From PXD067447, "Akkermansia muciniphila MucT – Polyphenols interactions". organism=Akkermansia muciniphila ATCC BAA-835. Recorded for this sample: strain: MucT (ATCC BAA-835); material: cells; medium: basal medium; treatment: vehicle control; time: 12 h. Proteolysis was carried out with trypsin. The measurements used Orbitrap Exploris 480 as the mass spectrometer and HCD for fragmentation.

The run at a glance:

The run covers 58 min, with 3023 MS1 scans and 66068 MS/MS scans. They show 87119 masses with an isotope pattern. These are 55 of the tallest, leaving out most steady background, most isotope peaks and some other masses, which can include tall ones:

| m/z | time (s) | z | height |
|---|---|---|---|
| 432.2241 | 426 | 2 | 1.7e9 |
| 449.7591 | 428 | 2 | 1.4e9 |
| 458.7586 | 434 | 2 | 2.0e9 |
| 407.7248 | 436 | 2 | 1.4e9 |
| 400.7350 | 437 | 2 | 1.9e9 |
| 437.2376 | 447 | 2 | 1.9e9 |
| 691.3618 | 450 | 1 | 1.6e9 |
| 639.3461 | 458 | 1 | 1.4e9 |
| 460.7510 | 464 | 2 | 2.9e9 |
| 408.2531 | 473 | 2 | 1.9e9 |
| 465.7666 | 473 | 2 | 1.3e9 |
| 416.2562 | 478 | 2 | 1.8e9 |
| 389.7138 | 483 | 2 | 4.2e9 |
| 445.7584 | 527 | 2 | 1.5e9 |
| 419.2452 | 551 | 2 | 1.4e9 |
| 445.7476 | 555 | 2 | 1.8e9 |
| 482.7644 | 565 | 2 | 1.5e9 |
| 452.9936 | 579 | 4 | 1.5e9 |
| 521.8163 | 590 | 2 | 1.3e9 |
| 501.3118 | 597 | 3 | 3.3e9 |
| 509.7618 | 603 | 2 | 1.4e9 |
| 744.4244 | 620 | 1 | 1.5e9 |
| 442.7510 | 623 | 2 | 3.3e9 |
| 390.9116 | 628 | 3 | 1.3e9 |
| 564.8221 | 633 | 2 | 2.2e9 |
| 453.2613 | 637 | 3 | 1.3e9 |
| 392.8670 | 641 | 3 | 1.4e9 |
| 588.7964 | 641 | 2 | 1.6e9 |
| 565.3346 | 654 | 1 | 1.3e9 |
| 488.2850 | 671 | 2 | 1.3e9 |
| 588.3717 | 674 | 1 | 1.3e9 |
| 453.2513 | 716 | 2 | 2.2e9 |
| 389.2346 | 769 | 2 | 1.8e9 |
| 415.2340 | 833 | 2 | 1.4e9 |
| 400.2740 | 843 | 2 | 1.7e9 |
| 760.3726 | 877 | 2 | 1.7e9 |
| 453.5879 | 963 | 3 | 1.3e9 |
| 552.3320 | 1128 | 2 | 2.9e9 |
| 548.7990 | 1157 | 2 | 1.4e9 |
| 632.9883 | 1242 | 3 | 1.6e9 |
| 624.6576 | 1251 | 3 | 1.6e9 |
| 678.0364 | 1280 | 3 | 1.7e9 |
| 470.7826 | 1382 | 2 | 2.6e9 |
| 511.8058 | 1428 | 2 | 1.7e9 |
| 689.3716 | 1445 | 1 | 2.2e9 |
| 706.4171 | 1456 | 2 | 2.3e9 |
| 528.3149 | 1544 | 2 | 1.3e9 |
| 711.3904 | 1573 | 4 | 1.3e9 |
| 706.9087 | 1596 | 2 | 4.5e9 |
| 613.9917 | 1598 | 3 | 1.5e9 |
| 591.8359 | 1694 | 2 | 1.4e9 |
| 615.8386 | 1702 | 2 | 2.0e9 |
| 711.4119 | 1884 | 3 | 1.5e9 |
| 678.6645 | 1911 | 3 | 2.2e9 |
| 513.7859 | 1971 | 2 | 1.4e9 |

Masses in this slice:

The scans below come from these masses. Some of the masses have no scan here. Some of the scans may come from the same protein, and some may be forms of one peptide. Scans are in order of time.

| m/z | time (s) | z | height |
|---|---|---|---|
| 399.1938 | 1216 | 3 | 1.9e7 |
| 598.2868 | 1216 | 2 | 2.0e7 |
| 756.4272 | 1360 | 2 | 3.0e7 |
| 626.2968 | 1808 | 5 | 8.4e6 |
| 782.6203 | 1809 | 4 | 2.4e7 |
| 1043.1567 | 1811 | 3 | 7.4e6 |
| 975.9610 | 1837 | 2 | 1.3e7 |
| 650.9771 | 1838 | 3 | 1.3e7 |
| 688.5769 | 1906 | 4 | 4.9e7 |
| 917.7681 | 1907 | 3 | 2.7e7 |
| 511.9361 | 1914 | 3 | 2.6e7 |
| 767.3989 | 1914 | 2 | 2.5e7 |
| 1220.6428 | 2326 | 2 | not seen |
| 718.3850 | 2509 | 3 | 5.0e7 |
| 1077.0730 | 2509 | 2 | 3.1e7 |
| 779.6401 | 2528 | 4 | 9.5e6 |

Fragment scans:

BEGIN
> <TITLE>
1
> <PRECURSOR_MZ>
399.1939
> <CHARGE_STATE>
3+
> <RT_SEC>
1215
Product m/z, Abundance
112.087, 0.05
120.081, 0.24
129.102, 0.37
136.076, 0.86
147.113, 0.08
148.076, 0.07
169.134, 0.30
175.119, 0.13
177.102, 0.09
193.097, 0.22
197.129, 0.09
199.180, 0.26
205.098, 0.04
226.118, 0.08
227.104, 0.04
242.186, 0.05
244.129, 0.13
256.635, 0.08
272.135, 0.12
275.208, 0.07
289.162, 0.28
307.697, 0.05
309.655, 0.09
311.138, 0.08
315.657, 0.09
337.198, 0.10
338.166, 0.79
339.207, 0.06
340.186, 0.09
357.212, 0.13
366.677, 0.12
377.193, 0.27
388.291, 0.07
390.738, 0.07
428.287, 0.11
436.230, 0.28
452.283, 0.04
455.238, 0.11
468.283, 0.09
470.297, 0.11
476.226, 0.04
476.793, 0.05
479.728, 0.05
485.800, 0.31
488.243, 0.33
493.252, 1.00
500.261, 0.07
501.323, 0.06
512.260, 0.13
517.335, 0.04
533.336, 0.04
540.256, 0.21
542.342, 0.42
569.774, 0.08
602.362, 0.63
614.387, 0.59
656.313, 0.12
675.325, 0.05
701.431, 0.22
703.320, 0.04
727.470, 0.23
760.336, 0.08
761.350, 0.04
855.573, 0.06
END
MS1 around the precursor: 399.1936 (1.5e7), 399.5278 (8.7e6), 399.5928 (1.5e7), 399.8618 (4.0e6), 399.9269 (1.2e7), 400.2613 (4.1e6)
Matches:
1) GYRYYGFNR | 99%
From: 1,4-alpha-glucan branching enzyme (Amuc_1751, B2UML3)
Ion assignments: y4 at 493.252; imm Y at 136.076; y7++ at 488.243; y2 at 289.162; y3 at 436.230; b3 at 377.193; imm F at 120.081; a2 at 193.097; b4 at 540.256; a4 at 512.260; y1 at 175.119; y5 at 656.313; y2-NH3 at 272.135; y8++ at 569.774; b6 at 760.336; imm R-NH3 at 112.087; a5 at 675.325; y7-NH3++ at 479.728; y4-NH3 at 476.226; b5 at 703.320
Likely also present: LLDKLPEIKK (3+), giving y1 at 147.113; y2 at 275.208; y3 at 388.291; b4 at 470.297; y4 at 517.335; y5 at 614.387; y6 at 727.470

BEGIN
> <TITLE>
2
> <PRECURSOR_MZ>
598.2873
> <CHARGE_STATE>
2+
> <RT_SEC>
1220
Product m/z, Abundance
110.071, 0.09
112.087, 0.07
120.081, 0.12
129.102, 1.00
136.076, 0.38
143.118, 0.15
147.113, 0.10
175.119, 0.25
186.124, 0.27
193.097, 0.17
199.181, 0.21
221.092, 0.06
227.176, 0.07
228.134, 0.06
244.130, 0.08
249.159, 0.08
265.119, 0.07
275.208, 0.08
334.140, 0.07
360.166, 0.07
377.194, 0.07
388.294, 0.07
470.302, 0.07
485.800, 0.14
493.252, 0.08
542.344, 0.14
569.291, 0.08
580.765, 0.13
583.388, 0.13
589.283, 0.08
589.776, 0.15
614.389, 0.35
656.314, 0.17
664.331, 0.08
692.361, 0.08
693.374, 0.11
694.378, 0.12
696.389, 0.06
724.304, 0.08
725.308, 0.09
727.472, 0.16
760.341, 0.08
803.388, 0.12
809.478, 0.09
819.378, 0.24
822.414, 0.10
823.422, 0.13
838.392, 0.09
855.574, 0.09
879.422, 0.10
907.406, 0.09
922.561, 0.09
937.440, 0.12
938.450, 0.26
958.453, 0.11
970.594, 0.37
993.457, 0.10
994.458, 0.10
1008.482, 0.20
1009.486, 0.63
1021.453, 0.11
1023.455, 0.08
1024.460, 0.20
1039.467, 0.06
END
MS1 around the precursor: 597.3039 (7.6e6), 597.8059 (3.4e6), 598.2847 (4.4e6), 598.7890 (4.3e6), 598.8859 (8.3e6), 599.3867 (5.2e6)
Same neutral mass as scan 1, in a different charge state and at about the same time. Shared peaks include scan 1's b3, b6, y1, y4 and y5.
Matches:
1) GYRYYGFNR | 99%
From: 1,4-alpha-glucan branching enzyme (Amuc_1751, B2UML3)
Ion assignments: imm Y at 136.076; y1 at 175.119; y6 at 819.378; y5 at 656.314; a2 at 193.097; prec-NH3++ at 589.776; imm F at 120.081; y7-NH3 at 958.453; b8 at 1021.453; a8 13C at 994.458; a8 at 993.457; b7 at 907.406; y4 at 493.252; b6 at 760.341; prec-H2O++ at 589.283; b3-NH3 at 360.166; b3 at 377.194; imm R-NH3 at 112.087; b2 at 221.092
Likely also present: LLDKLPEIKK (2+), giving y1 at 147.113; b2 at 227.176; y2 at 275.208; y3 at 388.294; y5 at 614.389; y6 at 727.472; b7 at 809.478; b8 at 922.561; y8 at 970.594

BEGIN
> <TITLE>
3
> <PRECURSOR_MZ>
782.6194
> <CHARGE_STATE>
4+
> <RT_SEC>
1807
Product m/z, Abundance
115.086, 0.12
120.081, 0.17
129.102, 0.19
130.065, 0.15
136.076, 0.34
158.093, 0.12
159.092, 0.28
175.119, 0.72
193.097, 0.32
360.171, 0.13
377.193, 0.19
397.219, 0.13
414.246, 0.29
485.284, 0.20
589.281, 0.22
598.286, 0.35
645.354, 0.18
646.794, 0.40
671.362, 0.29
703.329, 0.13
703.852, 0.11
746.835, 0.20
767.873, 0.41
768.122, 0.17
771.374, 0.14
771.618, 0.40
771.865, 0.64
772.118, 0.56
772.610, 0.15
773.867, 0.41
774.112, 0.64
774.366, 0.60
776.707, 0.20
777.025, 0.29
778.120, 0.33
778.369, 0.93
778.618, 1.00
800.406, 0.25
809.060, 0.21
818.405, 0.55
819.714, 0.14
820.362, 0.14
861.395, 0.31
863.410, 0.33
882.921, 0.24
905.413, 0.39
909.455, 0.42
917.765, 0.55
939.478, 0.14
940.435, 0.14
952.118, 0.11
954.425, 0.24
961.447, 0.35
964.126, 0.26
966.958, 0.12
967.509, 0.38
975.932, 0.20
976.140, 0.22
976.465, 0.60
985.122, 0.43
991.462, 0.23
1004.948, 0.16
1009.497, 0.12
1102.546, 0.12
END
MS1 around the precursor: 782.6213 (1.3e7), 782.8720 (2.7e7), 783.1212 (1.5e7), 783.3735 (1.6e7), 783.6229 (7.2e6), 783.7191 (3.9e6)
Against scan 1, the neutral mass is about 1931.89 Da heavier. The peaks in common include that scan's b3, b5 and y1.
Matches:
1) GYRYYGFNRDAETGAWTYREWAPAAR | 99%
From: 1,4-alpha-glucan branching enzyme (Amuc_1751, B2UML3)
Ion assignments: prec-NH3++++ 13C at 778.618; prec-NH3++++ at 778.369; y1 at 175.119; y23+++ at 917.765; y14++ at 818.405; b25+++ at 985.122; b10++ at 646.794; b22+++ at 905.413; b24+++ at 961.447; imm Y at 136.076; y22+++ at 863.410; prec-H2O++++ at 778.120; a2 at 193.097; b15++ at 861.395; y4 at 414.246; y6 at 671.362; imm W at 159.092; y7 at 800.406; y15++ at 882.921; b16++ at 954.425; b9++ at 589.281; y21+++ at 809.060; y5 at 485.284; b12++ at 746.835; b3 at 377.193; imm F at 120.081; b17++ at 1004.948; b20+++ at 819.714; y8-NH3 at 939.478; y4-NH3 at 397.219; b3-NH3 at 360.171; b5 at 703.329; y9-NH3 at 1102.546; y17-H2O++ at 966.958; y1-NH3 at 158.093; y11++ at 703.852

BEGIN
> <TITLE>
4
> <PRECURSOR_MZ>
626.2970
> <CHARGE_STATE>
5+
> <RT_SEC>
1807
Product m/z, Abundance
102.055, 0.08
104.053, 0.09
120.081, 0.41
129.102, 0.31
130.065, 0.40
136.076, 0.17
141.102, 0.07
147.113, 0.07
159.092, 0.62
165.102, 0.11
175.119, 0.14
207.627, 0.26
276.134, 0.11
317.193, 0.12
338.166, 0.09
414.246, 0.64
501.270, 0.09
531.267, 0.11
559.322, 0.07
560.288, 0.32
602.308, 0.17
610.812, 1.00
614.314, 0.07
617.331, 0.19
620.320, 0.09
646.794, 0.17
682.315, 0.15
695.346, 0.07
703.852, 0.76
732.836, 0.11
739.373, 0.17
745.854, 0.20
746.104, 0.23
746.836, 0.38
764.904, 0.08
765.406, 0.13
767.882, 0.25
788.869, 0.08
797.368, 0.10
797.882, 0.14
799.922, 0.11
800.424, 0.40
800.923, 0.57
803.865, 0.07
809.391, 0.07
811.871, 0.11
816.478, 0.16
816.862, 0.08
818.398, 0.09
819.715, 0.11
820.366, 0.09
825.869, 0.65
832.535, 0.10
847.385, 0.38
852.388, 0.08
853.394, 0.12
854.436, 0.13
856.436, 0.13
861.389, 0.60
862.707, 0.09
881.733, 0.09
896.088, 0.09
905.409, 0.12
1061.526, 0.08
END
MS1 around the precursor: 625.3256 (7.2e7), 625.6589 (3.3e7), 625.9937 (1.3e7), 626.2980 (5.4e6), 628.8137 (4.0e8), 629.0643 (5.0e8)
The same neutral mass as scan 3, in a different charge state and at about the same time. Recurring here: scan 3's b10++, b12++, b15++, b22+++, y1, y4, y11++ and y14++.
Matches:
1) GYRYYGFNRDAETGAWTYREWAPAAR | 99%
From: 1,4-alpha-glucan branching enzyme (Amuc_1751, B2UML3)
Ion assignments: y10++ at 610.812; y11++ at 703.852; b14++ at 825.869; y4 at 414.246; imm W at 159.092; b15++ at 861.389; imm F at 120.081; b12++ at 746.836; y9++ at 560.288; y4++ at 207.627; y13++ at 767.882; y12++ at 739.373; b10++ at 646.794; imm Y at 136.076; b11++ at 682.315; y1 at 175.119; b22+++ at 905.409; y3 at 317.193; y14++ at 818.398; b21+++ at 881.733; imm E at 102.055; b15-H2O++ at 852.388; b14-H2O++ at 816.862

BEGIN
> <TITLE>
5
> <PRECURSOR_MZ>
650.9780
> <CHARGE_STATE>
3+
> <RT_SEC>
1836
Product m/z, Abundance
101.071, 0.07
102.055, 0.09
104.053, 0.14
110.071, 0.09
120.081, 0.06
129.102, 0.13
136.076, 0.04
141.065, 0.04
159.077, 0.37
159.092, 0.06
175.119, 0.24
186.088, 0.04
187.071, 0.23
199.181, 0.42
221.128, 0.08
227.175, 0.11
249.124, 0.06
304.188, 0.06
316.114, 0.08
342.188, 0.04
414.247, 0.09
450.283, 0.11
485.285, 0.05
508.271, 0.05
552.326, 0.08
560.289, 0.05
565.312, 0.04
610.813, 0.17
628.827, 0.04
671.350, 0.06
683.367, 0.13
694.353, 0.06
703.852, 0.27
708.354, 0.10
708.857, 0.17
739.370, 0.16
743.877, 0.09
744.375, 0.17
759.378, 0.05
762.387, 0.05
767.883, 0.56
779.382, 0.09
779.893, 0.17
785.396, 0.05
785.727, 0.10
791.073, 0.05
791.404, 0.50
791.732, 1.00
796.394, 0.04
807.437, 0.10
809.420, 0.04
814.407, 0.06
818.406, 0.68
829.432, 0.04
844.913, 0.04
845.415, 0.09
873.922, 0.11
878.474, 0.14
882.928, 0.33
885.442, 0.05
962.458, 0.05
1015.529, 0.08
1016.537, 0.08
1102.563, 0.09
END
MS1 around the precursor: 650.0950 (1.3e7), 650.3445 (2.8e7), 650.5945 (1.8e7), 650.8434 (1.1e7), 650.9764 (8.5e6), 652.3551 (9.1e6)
Against scan 3, the neutral mass is about 1176.54 Da lighter. Shared peaks include scan 3's y1, y4, y5, y11++, y14++ and y15++.
Matches:
1) DAETGAWTYREWAPAAR | 99%
From: 1,4-alpha-glucan branching enzyme (Amuc_1751, B2UML3)
Ion assignments: y14++ at 818.406; y13++ at 767.883; a2 at 159.077; y15++ at 882.928; y11++ at 703.852; y1 at 175.119; b2 at 187.071; y10++ at 610.813; y12++ at 739.370; y15-H2O++ at 873.922; imm E at 102.055; y4 at 414.247; b3 at 316.114; imm W at 159.092; y5 at 485.285; y9++ at 560.289; imm Y at 136.076
Likely also present: LLPLRNAMMAAGQQSHALEDFKR (4+), giving b2 at 227.175; y3 at 450.283; y4 at 565.312; y5 at 694.353; y6 at 807.437; y7 at 878.474; y8 at 1015.529; y9 at 1102.563

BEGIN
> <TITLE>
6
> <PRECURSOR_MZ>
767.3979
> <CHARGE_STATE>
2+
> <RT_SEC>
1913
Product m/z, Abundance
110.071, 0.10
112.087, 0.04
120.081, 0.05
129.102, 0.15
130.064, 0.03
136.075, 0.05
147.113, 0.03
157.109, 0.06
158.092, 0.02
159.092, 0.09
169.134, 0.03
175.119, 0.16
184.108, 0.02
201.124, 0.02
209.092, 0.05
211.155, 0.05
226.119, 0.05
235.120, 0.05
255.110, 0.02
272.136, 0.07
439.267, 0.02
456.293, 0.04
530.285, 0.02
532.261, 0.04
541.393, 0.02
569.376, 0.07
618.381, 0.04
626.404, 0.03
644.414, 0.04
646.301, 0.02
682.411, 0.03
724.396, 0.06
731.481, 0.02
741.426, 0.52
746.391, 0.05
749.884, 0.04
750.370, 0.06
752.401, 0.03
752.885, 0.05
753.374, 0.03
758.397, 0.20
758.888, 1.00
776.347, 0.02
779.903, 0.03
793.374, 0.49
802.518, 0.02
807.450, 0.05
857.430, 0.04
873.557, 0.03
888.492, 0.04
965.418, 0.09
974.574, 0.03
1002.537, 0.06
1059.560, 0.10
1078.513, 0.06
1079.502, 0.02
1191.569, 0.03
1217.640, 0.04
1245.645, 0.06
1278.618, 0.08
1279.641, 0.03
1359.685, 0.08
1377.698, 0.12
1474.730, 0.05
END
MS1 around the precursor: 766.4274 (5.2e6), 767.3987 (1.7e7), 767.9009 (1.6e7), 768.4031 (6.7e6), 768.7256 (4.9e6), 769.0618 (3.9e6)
Matches:
1) RVSLIGDFNGWNR | 99%
From: 1,4-alpha-glucan branching enzyme (Amuc_1751, B2UML3)
Ion assignments: prec-NH3++ at 758.888; b7 at 741.426; y6 at 793.374; prec-H2O++ at 758.397; y1 at 175.119; y12 at 1377.698; b10 at 1059.560; y8 at 965.418; imm W at 159.092; b12 at 1359.685; y11 at 1278.618; y2-NH3 at 272.136; b5 at 569.376; b9 at 1002.537; y1-H2O at 157.109; y9 at 1078.513; b7-NH3 at 724.396; b11 at 1245.645; imm F at 120.081; b8 at 888.492; a11 at 1217.640; imm R-NH3 at 112.087; b4 at 456.293; y4 at 532.261; y10 at 1191.569; b6 at 626.404; SL internal at 201.124; y6-NH3 at 776.347; b4-NH3 at 439.267; y5 at 646.301; b10++ at 530.285; y1-NH3 at 158.092

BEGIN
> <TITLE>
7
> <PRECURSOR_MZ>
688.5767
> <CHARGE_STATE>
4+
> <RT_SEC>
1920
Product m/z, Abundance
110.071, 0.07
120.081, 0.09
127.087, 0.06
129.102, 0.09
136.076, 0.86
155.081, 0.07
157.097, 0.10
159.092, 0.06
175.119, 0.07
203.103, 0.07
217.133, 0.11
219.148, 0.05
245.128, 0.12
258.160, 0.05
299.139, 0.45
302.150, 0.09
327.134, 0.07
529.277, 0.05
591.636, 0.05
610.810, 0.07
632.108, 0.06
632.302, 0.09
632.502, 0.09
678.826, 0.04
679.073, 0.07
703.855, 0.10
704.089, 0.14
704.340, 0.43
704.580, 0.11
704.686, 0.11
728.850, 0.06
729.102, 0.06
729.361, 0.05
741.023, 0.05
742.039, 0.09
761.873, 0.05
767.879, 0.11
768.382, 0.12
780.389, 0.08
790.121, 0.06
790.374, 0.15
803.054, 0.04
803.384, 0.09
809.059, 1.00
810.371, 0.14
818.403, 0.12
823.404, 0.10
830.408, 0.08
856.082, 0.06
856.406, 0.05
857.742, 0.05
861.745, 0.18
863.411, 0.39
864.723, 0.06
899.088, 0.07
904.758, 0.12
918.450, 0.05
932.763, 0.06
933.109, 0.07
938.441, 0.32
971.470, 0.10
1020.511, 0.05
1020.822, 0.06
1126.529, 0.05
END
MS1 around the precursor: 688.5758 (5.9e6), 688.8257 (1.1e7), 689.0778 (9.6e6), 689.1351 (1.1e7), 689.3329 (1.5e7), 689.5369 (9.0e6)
Relative to scan 3, the neutral mass is about 376.17 Da lighter. Recurring here: that scan's y1, y11++, y14++, y21+++ and y22+++.
Matches:
1) YYGFNRDAETGAWTYREWAPAAR | 90%
From: 1,4-alpha-glucan branching enzyme (Amuc_1751, B2UML3)
Ion assignments: y21+++ at 809.059; imm Y at 136.076; a2 at 299.139; y22+++ at 863.411; y14++ at 818.403; y13++ 13C at 768.382; y13++ at 767.879; y11++ at 703.855; imm F at 120.081; b2 at 327.134; y10++ at 610.810; y1 at 175.119; imm W at 159.092; y19+++ at 741.023; y16++ at 918.450

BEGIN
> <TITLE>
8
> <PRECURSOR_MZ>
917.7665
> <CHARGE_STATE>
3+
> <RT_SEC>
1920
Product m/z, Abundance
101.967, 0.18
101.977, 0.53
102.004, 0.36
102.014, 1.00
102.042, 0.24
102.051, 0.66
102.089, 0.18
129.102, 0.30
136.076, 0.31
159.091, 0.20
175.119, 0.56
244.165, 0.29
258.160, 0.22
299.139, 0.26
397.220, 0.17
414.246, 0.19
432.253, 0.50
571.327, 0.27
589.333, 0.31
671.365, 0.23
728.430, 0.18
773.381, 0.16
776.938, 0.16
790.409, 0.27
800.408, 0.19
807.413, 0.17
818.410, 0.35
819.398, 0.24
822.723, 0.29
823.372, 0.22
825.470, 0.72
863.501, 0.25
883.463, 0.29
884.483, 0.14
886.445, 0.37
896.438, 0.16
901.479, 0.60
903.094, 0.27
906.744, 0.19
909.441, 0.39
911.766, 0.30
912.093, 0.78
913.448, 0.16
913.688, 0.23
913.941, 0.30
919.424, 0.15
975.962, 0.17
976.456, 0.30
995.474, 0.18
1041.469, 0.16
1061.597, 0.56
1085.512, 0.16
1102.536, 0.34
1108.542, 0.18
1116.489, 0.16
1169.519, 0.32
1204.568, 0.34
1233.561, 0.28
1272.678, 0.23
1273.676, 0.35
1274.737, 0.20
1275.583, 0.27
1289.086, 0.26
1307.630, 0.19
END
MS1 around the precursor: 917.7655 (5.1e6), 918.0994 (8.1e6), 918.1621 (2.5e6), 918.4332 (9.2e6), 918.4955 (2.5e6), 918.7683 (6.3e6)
Relative to scan 3, the neutral mass is about 376.17 Da lighter. Recurring here: that scan's y1, y4, y6, y7 and y14++.
Matches:
1) YYGFNRDAETGAWTYREWAPAAR | 90%
From: 1,4-alpha-glucan branching enzyme (Amuc_1751, B2UML3)
Ion assignments: prec-NH3+++ at 912.093; y1 at 175.119; y16-H2O++ at 909.441; y14++ at 818.410; y9-NH3 at 1102.536; y21-NH3++ at 1204.568; b19++ at 1169.519; imm Y at 136.076; prec-H2O+++ at 911.766; b16++ at 976.456; a2 at 299.139; b22++ at 1289.086; y6 at 671.365; imm W at 159.091; y7 at 800.408; y4 at 414.246; y17++ at 975.962; y4-NH3 at 397.220; b9 at 1116.489

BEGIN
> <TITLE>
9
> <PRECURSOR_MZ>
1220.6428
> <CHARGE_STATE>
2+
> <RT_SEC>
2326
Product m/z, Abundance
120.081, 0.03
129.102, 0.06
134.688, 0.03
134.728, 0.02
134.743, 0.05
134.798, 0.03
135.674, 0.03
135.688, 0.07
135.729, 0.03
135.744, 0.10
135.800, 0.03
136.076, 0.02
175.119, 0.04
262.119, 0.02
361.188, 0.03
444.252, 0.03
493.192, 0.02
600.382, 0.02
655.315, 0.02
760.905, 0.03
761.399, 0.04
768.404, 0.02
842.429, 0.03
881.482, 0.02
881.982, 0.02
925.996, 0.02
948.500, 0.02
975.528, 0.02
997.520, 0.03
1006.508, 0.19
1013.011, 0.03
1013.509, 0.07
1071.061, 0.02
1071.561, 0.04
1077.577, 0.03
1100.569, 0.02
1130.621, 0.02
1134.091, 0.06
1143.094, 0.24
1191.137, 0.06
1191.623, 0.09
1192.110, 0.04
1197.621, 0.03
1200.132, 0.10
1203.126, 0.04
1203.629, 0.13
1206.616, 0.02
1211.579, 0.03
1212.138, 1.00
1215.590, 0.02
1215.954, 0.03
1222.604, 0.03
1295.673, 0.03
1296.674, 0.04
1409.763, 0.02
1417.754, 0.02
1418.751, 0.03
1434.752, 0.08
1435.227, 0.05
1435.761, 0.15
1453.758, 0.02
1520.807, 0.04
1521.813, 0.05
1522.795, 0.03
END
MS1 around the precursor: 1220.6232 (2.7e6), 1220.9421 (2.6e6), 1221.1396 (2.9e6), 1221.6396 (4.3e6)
Matches:
1) MRRPPIPGLVMADGWLQPYSR | 60%
2) none of these | 40%
From: 1,4-alpha-glucan branching enzyme (Amuc_1751, B2UML3), if the peptide is right
Ion assignments: prec-NH3++ at 1212.138; y8 at 1006.508; b13 at 1434.752; y1 at 175.119; b3 at 444.252; b13-NH3 13C at 1418.751; imm Y at 136.076; b13-NH3 at 1417.754

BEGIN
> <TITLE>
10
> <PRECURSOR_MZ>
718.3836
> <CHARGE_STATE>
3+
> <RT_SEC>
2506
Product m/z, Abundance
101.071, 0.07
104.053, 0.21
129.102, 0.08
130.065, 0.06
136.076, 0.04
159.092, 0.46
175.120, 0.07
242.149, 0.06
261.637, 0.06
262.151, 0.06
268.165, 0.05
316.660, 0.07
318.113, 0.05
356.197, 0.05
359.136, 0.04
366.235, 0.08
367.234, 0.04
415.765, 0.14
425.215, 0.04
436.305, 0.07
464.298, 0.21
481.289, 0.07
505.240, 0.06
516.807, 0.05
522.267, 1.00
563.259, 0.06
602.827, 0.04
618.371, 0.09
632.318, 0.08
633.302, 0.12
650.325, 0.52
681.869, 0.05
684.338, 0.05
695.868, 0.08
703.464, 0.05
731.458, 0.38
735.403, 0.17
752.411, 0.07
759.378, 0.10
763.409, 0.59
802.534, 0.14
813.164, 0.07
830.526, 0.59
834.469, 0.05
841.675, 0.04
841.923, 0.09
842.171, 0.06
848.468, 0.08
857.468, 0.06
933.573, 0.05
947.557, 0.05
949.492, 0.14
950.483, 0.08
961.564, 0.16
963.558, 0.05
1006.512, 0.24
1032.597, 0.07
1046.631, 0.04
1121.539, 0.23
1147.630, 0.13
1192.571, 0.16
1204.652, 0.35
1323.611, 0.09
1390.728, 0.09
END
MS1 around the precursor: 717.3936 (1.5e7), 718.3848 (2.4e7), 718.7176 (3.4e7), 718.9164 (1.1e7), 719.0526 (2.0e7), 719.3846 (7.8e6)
Matches:
1) RPPIPGLVMADGWLQPYSR | 99%
From: 1,4-alpha-glucan branching enzyme (Amuc_1751, B2UML3)
Ion assignments: y4 at 522.267; b8 at 830.526; y6 at 763.409; y5 at 650.325; imm W at 159.092; b7 at 731.458; b12 at 1204.652; y8 at 1006.512; y9 at 1121.539; b4 at 464.298; imm M at 104.053; b9 at 961.564; y10 at 1192.571; b8++ at 415.765; y7 at 949.492; a8 at 802.534; b11 at 1147.630; y5-NH3 at 633.302; y13-H2O++ at 759.378; y11 at 1323.611; b6 at 618.371; b13 at 1390.728; b13++ at 695.868; y5-H2O at 632.318; b7++ at 366.235; y17++ at 950.483; y1 at 175.120; imm Q at 101.071; y5-H2O++ at 316.660; b14++ at 752.411; b10 at 1032.597; b9++ at 481.289; a4 at 436.305; y4-NH3 at 505.240; LQ internal at 242.149; y2 at 262.151; y4++ at 261.637; a9 at 933.573; MAD internal at 318.113; a7 at 703.464; b10++ at 516.807; IPG internal at 268.165; b12++ at 602.827; imm Y at 136.076; PGLV internal at 367.234; y3 at 425.215; DGW internal at 359.136
Likely also present: YRQDPVPTKPLFAISIVLVPEFSKK (4+), giving b4 at 563.259; y6 at 735.403; y7 at 834.469; y8 at 947.557; y9 at 1046.631

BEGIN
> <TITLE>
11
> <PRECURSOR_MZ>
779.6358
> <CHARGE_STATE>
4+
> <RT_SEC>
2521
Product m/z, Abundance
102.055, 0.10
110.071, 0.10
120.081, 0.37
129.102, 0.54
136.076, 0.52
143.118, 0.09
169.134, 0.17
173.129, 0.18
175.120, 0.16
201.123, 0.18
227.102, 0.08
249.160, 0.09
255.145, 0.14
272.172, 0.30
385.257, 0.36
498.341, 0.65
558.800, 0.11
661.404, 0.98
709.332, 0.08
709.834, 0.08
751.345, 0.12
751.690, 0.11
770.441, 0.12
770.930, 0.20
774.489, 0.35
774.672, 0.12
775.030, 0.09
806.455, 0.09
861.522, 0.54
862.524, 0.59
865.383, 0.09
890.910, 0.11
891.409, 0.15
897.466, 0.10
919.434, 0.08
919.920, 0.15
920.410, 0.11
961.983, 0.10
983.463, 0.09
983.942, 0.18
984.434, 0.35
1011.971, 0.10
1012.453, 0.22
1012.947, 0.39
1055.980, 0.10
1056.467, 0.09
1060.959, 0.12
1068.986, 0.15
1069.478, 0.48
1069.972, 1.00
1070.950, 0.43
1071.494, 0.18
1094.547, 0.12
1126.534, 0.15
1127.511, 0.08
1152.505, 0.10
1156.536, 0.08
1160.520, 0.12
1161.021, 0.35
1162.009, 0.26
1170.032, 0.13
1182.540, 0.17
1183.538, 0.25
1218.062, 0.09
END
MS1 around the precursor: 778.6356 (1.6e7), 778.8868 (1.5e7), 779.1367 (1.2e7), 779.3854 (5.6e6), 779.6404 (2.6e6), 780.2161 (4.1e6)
Matches:
1) FGGFGRQDVSM[Oxidation]PHFTDGDGNLSLYLLPR at M+3 | 50%
2) FGGFGRQDVSMPH[Oxidation]FTDGDGNLSLYLLPR at M+3 | 35%
From: a variant or close relative of 1,4-alpha-glucan branching enzyme (Amuc_1751, B2UML3)
Ion assignments (best match): y5 at 661.404; y4 at 498.341; y7 13C at 862.524; y7 at 861.522; imm Y at 136.076; imm F at 120.081; y3 at 385.257; b18++ at 984.434; b22-H2O++ at 1161.021; y6 at 774.489; y2 at 272.172; LS internal at 201.123; LS-CO internal at 173.129; y1 at 175.120; y2-NH3 at 255.145; b20-H2O++ at 1060.959; imm H at 110.071

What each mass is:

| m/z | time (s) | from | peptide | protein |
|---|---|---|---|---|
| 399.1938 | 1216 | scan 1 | GYRYYGFNR | 1,4-alpha-glucan branching enzyme (B2UML3) |
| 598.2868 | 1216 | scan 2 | GYRYYGFNR | 1,4-alpha-glucan branching enzyme (B2UML3) |
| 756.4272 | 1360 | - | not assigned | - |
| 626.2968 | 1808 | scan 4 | GYRYYGFNRDAETGAWTYREWAPAAR | 1,4-alpha-glucan branching enzyme (B2UML3) |
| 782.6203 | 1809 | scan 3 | GYRYYGFNRDAETGAWTYREWAPAAR | 1,4-alpha-glucan branching enzyme (B2UML3) |
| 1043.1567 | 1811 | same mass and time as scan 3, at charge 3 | GYRYYGFNRDAETGAWTYREWAPAAR | 1,4-alpha-glucan branching enzyme (B2UML3) |
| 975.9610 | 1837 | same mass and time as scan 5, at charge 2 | DAETGAWTYREWAPAAR | 1,4-alpha-glucan branching enzyme (B2UML3) |
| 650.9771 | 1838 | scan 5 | DAETGAWTYREWAPAAR | 1,4-alpha-glucan branching enzyme (B2UML3) |
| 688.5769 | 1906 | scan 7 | YYGFNRDAETGAWTYREWAPAAR | 1,4-alpha-glucan branching enzyme (B2UML3) |
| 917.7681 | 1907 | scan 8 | YYGFNRDAETGAWTYREWAPAAR | 1,4-alpha-glucan branching enzyme (B2UML3) |
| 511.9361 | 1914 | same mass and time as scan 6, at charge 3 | RVSLIGDFNGWNR | 1,4-alpha-glucan branching enzyme (B2UML3) |
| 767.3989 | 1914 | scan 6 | RVSLIGDFNGWNR | 1,4-alpha-glucan branching enzyme (B2UML3) |
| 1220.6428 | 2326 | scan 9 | MRRPPIPGLVMADGWLQPYSR (uncertain) | 1,4-alpha-glucan branching enzyme (B2UML3), if the peptide is right |
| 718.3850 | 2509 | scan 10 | RPPIPGLVMADGWLQPYSR | 1,4-alpha-glucan branching enzyme (B2UML3) |
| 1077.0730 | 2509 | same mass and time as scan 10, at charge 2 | RPPIPGLVMADGWLQPYSR | 1,4-alpha-glucan branching enzyme (B2UML3) |
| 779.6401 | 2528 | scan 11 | FGGFGRQDVSM[Oxidation]PHFTDGDGNLSLYLLPR at M+3 (site uncertain) | a variant or close relative of 1,4-alpha-glucan branching enzyme (B2UML3) |

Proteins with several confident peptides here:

- Scans 1, 2, 3, 4, 5, 6, 7, 8, 10 and 11: 7 peptides of 1,4-alpha-glucan branching enzyme (Amuc_1751, B2UML3) or of its close relatives. Scan 9 may belong here too.